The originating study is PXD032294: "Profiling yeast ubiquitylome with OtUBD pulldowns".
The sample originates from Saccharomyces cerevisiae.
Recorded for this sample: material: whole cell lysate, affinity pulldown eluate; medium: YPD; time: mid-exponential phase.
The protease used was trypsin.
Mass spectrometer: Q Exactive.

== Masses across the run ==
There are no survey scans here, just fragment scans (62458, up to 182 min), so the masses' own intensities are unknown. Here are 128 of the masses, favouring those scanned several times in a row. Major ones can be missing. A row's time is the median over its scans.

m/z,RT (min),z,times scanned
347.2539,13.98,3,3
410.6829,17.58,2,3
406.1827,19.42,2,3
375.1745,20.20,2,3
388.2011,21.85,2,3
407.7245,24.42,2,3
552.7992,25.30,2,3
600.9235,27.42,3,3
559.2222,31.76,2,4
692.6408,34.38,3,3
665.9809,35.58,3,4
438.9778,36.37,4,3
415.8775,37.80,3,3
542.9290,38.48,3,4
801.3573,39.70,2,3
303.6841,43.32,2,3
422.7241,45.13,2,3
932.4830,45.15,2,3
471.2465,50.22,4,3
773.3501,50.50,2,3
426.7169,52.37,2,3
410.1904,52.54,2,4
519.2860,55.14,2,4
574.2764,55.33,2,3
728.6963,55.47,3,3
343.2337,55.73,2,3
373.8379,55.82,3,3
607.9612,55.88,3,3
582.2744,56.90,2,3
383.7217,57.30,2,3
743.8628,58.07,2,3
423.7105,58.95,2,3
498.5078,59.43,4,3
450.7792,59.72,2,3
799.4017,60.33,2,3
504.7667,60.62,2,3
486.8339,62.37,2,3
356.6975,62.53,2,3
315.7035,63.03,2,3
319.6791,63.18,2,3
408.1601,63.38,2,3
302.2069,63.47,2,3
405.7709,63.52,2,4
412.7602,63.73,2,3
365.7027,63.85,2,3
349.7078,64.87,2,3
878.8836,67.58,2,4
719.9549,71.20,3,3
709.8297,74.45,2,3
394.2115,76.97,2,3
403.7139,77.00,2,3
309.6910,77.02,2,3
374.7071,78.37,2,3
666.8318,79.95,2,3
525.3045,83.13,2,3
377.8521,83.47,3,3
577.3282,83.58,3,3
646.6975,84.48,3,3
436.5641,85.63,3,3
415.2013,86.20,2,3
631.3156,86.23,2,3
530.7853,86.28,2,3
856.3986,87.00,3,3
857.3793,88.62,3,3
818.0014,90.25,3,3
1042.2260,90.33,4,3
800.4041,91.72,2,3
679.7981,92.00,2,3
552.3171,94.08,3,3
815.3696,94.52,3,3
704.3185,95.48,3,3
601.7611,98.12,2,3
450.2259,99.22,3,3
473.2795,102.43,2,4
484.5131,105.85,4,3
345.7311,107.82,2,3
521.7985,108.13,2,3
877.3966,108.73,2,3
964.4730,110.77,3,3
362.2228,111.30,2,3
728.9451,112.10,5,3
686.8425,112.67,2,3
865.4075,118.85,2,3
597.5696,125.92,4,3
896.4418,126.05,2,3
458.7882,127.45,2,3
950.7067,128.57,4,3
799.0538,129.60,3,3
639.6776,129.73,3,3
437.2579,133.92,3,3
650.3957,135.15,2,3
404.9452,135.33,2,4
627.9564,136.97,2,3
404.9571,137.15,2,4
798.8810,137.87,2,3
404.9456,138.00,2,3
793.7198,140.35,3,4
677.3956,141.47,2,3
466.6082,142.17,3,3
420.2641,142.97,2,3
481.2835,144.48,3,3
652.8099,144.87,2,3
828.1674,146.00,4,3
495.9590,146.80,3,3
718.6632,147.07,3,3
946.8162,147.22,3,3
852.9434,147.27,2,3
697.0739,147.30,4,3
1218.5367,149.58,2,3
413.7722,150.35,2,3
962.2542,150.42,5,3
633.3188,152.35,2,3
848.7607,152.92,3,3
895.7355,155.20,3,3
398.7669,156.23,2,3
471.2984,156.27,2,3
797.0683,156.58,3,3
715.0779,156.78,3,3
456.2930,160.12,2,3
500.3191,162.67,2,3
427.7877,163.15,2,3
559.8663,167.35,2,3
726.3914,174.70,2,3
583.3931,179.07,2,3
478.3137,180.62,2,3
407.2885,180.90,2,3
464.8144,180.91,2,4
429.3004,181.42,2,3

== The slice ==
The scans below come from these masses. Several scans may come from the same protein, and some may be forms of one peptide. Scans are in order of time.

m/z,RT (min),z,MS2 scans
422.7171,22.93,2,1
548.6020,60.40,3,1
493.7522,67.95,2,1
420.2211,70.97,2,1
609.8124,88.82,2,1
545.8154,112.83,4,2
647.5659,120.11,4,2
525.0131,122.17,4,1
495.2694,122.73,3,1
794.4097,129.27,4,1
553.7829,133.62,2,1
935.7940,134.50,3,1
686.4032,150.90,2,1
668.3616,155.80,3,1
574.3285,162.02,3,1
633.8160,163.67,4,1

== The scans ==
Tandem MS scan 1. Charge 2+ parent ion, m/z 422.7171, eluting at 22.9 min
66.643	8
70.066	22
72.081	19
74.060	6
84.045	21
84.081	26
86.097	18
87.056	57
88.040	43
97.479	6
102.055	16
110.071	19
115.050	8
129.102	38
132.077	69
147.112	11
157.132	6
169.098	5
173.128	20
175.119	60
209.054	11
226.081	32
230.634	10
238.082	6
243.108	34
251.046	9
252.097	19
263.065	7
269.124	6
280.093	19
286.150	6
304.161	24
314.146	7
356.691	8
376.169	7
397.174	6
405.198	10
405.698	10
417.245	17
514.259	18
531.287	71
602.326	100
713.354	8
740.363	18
What each peak is: 175.119: y1; 304.161: y2; 417.245: y3; 531.287: y4; 602.326: y5; 243.108: b2; 314.146: b3; 514.259: y4-NH3; 713.354: y6-NH3; 356.691: y6-H2O 2+; 226.081: b2-NH3; 87.056: a1; 286.150: a3; 84.045: E-H2O immonium; 86.097: L/I immonium; 102.055: E immonium
Interpretation: NQANIER
Estimated probability: 99%
Other contenders: none close

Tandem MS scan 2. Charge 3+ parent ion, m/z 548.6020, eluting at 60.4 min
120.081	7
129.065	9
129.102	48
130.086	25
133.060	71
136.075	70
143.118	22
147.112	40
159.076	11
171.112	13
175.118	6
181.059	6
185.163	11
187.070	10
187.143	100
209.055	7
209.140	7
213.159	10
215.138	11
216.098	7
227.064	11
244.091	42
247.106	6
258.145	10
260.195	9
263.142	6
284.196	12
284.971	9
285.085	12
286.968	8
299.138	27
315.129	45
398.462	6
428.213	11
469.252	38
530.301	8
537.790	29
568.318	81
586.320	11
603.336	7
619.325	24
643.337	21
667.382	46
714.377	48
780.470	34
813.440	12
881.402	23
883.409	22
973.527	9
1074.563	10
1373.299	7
What each peak is: 147.112: y1; 260.195: y2; 603.336: y5; 973.527: y8; 1074.563: y9; 537.790: y9 2+; 619.325: y10 2+; 244.091: b2; 129.102: y1-H2O; 130.086: y1-NH3; 227.064: b2-NH3; 216.098: a2; 136.075: Y immonium
Interpretation: DQYYTNQKEDVLK
Estimated probability: 99%
Other contenders: none close

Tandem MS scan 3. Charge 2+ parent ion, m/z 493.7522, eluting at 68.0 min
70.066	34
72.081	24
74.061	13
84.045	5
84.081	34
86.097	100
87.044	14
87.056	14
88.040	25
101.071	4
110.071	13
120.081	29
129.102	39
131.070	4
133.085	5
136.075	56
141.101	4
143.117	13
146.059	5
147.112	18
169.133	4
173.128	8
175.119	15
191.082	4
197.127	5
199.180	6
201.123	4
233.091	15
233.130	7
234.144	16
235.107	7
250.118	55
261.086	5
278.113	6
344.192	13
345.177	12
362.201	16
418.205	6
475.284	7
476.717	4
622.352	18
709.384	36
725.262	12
What each peak is: 147.112: y1; 234.144: y2; 362.201: y3; 475.284: y4; 622.352: y5; 709.384: y6; 278.113: b2; 129.102: y1-H2O; 344.192: y3-H2O; 345.177: y3-NH3; 261.086: b2-NH3; 87.056: a1; 250.118: a2; 235.107: internal SF; 84.045: Q-NH3 immonium; 84.081: K-NH3 immonium; 86.097: L/I immonium; 101.071: Q immonium; 120.081: F immonium; 136.075: Y immonium
Interpretation: NYSFIQSK
Estimated probability: 99%
Other contenders: none close

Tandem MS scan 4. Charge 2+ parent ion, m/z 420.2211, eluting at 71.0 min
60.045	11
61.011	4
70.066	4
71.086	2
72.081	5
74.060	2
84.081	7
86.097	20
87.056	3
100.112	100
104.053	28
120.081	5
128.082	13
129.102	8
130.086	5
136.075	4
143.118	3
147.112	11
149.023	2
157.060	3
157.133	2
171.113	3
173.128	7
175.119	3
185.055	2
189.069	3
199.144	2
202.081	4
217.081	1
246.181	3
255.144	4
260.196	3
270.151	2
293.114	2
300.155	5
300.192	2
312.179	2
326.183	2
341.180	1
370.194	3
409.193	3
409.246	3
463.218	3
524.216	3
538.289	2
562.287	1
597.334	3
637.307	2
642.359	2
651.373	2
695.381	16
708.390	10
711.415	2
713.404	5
What each peak is: 147.112: y1; 246.181: y2; 409.246: y3; 538.289: y4; 651.373: y5; 708.390: y6; 189.069: b2; 129.102: y1-H2O; 130.086: y1-NH3; 300.155: internal GLE; 463.218: internal GLEY; 72.081: V immonium; 84.081: K-NH3 immonium; 86.097: L/I immonium; 104.053: M immonium; 136.075: Y immonium
Interpretation: MGLEYVK
Estimated probability: 99%
Other contenders: none close

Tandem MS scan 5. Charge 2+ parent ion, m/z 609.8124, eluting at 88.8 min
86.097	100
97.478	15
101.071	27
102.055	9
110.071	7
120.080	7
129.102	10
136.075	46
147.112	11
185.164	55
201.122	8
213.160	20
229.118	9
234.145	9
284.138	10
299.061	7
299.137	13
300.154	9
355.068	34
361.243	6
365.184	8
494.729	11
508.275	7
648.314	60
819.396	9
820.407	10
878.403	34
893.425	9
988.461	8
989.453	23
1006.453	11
What each peak is: 147.112: y1; 234.145: y2; 365.184: y3; 648.314: y5; 878.403: y7; 1006.453: y8; 213.160: b2; 129.102: y1-H2O; 494.729: y8-H2O 2+; 185.164: a2; 284.138: internal PW; 86.097: L/I immonium; 101.071: Q immonium; 102.055: E immonium
Interpretation: VLQTEPWMSK
Estimated probability: 99%
Other contenders: none close

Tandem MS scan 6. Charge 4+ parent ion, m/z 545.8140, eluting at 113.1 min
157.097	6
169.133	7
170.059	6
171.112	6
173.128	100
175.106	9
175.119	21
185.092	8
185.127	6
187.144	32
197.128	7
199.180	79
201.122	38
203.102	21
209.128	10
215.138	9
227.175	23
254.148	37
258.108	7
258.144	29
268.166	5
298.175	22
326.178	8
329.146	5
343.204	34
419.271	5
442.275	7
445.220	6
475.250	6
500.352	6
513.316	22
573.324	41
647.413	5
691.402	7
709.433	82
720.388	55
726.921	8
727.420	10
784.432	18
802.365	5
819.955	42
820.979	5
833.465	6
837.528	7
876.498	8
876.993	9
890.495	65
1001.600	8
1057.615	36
What each peak is: none
Interpretation: no peptide assigned

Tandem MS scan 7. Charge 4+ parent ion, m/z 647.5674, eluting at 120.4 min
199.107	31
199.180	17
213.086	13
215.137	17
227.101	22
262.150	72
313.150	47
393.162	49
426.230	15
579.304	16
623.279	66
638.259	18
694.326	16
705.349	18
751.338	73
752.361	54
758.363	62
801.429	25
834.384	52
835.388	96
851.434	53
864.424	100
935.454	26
What each peak is: 262.150: y2; 623.279: y5; 751.338: y6; 864.424: y7; 935.454: y8; 426.230: b4; 694.326: b12 2+; 758.363: b13 2+; 199.107: internal PE-CO; 227.101: internal PE
Interpretation: KPEAFSDEMRPVQHALQTMESR
Estimated probability: 90%
Other contenders: none close

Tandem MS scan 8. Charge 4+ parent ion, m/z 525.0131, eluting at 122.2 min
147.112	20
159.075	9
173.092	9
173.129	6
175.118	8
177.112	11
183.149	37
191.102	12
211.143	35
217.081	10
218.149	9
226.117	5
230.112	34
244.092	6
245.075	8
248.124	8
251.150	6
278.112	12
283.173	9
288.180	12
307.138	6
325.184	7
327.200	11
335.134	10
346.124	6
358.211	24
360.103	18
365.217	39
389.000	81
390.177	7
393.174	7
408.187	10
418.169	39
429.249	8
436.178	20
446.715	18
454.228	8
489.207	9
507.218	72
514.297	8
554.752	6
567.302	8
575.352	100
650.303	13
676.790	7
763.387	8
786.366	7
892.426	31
What each peak is: 147.112: y1; 218.149: y2; 365.217: y3; 575.352: y5; 288.180: y5 2+; 251.150: b2; 650.303: b5; 763.387: b6; 892.426: b7; 446.715: b7 2+; 554.752: b9 2+; 676.790: b11 2+; 346.124: internal ETD; 358.211: internal PIF; 360.103: internal DED; 429.249: internal PIFA
Interpretation: LHHFDLETDEDAVPIFAK
Estimated probability: 99%
Other contenders: none close

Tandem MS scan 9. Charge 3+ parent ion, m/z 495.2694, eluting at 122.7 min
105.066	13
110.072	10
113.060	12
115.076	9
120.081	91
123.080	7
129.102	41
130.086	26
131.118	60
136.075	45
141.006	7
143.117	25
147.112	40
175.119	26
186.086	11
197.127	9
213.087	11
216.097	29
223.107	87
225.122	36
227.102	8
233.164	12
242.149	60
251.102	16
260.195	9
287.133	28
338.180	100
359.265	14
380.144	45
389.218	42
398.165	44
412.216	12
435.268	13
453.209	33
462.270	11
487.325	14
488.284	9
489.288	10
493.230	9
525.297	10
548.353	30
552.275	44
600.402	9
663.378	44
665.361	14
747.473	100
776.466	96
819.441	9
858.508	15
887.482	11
What each peak is: 175.119: y1; 338.180: y2; 453.209: y3; 552.275: y4; 665.361: y5; 819.441: b7; 412.216: internal KGPE; 120.081: F immonium; 136.075: Y immonium
Interpretation: FFKGPELLVDYR
Estimated probability: 90%
Other contenders: none close

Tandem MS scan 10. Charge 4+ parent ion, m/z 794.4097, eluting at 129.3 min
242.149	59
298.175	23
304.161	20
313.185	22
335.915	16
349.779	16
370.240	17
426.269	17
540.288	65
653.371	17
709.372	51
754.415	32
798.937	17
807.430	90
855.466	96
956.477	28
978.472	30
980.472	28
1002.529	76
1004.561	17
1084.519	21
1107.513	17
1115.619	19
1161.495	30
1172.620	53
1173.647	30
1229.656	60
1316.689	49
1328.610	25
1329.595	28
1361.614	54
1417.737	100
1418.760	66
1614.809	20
What each peak is: 304.161: y2; 540.288: y4; 653.371: y5; 754.415: y6; 855.466: y7; 1002.529: y8; 1115.619: y9; 1172.620: y10; 1229.656: y11; 1316.689: y12; 1417.737: y13; 709.372: y13 2+; 807.430: y15 2+; 242.149: b2; 370.240: b3; 956.477: b8; 1084.519: b9; 298.175: b5-NH3 2+
Interpretation: LQKLENDDQINSYPVTSGGLFTTIHVER
Estimated probability: 99%
Other contenders: none close

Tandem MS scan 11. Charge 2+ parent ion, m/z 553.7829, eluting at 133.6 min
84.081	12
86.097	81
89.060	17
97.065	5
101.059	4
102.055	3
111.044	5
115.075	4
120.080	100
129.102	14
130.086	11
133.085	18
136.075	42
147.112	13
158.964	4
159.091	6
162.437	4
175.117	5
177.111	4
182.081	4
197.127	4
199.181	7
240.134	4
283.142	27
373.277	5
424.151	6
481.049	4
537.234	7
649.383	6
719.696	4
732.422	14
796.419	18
What each peak is: 147.112: y1; 373.277: y3; 649.383: y5; 796.419: y6; 129.102: y1-H2O; 130.086: y1-NH3; 283.142: a2; 424.151: internal M[Oxidation]FE; 537.234: internal M[Oxidation]FEL; 84.081: K-NH3 immonium; 86.097: L/I immonium; 102.055: E immonium; 120.080: F immonium; 136.075: Y immonium
Interpretation: FYM[Oxidation]FELLK
Estimated probability: 95%
Other contenders: none close

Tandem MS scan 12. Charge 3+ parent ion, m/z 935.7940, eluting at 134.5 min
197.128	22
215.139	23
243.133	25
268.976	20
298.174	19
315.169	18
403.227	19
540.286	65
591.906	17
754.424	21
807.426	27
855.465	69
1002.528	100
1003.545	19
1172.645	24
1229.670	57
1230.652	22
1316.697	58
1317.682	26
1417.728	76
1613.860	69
Compared with scan 10, this peptide measures about 369.25 Da lighter. Recurring here: that scan's y6, y7, y8, y10, y11, y12, y13 and y15 2+.
What each peak is: 403.227: y3; 540.286: y4; 754.424: y6; 855.465: y7; 1002.528: y8; 1172.645: y10; 1229.670: y11; 1316.697: y12; 1417.728: y13; 1613.860: y15; 807.426: y15 2+; 243.133: b2; 215.139: a2; 197.128: internal PV; 298.174: internal PVT
Interpretation: LENDDQINSYPVTSGGLFTTIHVER
Estimated probability: 90%
Other contenders: none close

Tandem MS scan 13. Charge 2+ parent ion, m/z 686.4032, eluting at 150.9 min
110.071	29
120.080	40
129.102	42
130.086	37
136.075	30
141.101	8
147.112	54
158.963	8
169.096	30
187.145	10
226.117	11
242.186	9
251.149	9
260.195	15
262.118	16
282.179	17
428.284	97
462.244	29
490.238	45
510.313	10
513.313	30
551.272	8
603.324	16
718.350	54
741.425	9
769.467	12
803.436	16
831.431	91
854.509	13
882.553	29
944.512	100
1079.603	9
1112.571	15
What each peak is: 147.112: y1; 260.195: y2; 428.284: y4; 882.553: y8; 510.313: y9 2+; 490.238: b4; 603.324: b5; 718.350: b6; 831.431: b7; 944.512: b8; 129.102: y1-H2O; 130.086: y1-NH3; 242.186: y2-H2O; 462.244: a4; 803.436: a7; 141.101: internal PA-CO; 169.096: internal PA; 251.149: internal LH; 282.179: internal LPA; 110.071: H immonium
Interpretation: [Gln->pyro-Glu]-QQLHLDLLPAIK
Estimated probability: 99%
Other contenders: none close

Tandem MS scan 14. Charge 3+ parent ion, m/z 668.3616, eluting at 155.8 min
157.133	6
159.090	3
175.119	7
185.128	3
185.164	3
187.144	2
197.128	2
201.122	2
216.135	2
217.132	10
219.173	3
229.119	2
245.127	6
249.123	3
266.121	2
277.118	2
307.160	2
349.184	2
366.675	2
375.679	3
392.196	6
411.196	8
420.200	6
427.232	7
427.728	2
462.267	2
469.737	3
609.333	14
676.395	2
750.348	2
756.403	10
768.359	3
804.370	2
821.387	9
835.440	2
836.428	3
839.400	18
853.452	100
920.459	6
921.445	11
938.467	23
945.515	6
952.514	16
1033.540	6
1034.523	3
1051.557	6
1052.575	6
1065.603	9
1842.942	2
What each peak is: 175.119: y1; 349.184: y3; 462.267: y4; 609.333: y5; 756.403: y6; 853.452: y7; 427.232: y7 2+; 952.514: y8; 1065.603: y9; 266.121: b2; 768.359: b8; 839.400: b9; 420.200: b9 2+; 938.467: b10; 469.737: b10 2+; 1051.557: b11; 245.127: y2-NH3; 835.440: y7-H2O; 836.428: y7-NH3; 750.348: b8-H2O; 375.679: b8-H2O 2+; 821.387: b9-H2O; 411.196: b9-H2O 2+; 920.459: b10-H2O; 921.445: b10-NH3; 1033.540: b11-H2O; 1034.523: b11-NH3; 197.128: internal VP; 201.122: internal SL; 392.196: internal PFF
Interpretation: QHAGSLSSAVLVPFFLSSR
Estimated probability: 99%
Other contenders: none close

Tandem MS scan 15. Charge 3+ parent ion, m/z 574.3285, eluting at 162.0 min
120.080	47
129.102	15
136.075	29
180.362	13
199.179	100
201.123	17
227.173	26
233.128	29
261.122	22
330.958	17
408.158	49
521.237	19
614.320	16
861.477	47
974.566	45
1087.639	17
What each peak is: 861.477: y7; 974.566: y8; 1087.639: y9; 227.173: b2; 129.102: y1-H2O; 199.179: a2; 201.123: internal LS; 233.128: internal PY-CO; 261.122: internal PY; 408.158: internal PYM[Oxidation]; 136.075: Y immonium
Interpretation: ILPYM[Oxidation]ILSYLHLTK
Estimated probability: 90%
Other contenders: none close

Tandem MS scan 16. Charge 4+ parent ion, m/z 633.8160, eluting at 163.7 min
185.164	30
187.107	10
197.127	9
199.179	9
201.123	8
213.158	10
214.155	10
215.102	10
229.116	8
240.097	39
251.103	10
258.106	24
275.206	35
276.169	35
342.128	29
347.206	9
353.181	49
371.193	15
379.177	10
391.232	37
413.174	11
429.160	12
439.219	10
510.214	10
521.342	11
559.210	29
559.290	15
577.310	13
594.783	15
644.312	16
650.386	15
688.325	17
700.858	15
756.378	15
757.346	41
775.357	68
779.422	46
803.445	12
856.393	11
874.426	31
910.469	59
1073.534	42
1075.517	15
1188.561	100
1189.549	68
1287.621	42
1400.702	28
What each peak is: 275.206: y2; 521.342: y4; 650.386: y5; 779.422: y6; 910.469: y7; 1073.534: y8; 1188.561: y9; 594.783: y9 2+; 1287.621: y10; 644.312: y10 2+; 1400.702: y11; 700.858: y11 2+; 276.169: b2; 347.206: b3; 559.290: b5; 688.325: b6; 775.357: b7; 874.426: b8; 756.378: y12-NH3 2+; 757.346: b7-H2O; 379.177: b7-H2O 2+; 185.164: internal LV-CO; 187.107: internal SV; 201.123: internal VE-CO; 213.158: internal LV; 215.102: internal VD; 229.116: internal VE; 240.097: internal EQ-H2O; 258.106: internal EQ; 342.128: internal PDE; 353.181: internal EQL-H2O; 371.193: internal EQL; 429.160: internal PDES
Interpretation: FKAPDESVEQLVDYMEEFVKK with an M+1 precursor
Estimated probability: 99%
Other contenders: none close

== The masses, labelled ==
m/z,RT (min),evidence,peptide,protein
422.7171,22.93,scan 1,NQANIER,CTR1
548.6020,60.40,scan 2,DQYYTNQKEDVLK,CKA1
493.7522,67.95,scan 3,NYSFIQSK,YGR026W
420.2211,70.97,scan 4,MGLEYVK,GSY2 (or a close relative)
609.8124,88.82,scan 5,VLQTEPWMSK,BPL1
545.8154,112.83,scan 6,not assigned,-
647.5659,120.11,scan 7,KPEAFSDEMRPVQHALQTMESR,GSY2
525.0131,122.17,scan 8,LHHFDLETDEDAVPIFAK,YGR266W
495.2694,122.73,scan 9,FFKGPELLVDYR,CKA1
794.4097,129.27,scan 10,LQKLENDDQINSYPVTSGGLFTTIHVER,YGR266W
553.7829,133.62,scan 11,FYM[Oxidation]FELLK,CKA1
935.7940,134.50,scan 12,LENDDQINSYPVTSGGLFTTIHVER,YGR266W
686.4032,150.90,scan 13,[Gln->pyro-Glu]-QQLHLDLLPAIK,BPL1
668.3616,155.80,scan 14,QHAGSLSSAVLVPFFLSSR,EDE1
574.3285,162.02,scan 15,ILPYM[Oxidation]ILSYLHLTK,YGR026W
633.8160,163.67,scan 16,FKAPDESVEQLVDYMEEFVKK with an M+1 precursor,GSY2

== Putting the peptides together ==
- Scans 2, 9 and 11: 3 peptides of Casein kinase II subunit alpha (CKA1, P15790). These scans cover residues 104-116, 174-181 and 235-246 of its 372 residues.
- Scans 3 and 15: 2 peptides of Uncharacterized membrane protein YGR026W (YGR026W, P53217). These scans cover residues 70-77 and 147-160 of its 278 residues.
- Scans 4, 7 and 16: 3 peptides of Glycogen [starch] synthase isoform 2 (GSY2, P27472). These scans cover residues 65-86, 558-578 and 602-608 of its 705 residues. 1 of the peptides could also come from a close relative.
- Scans 5 and 13: 2 peptides of Biotin--protein ligase (BPL1, P48445). These scans cover residues 40-49 and 575-586 of its 690 residues.
- Scans 8, 10 and 12: 3 peptides of Uncharacterized protein YGR266W (YGR266W, P53326). These scans cover residues 563-580 and 637-664 of its 701 residues.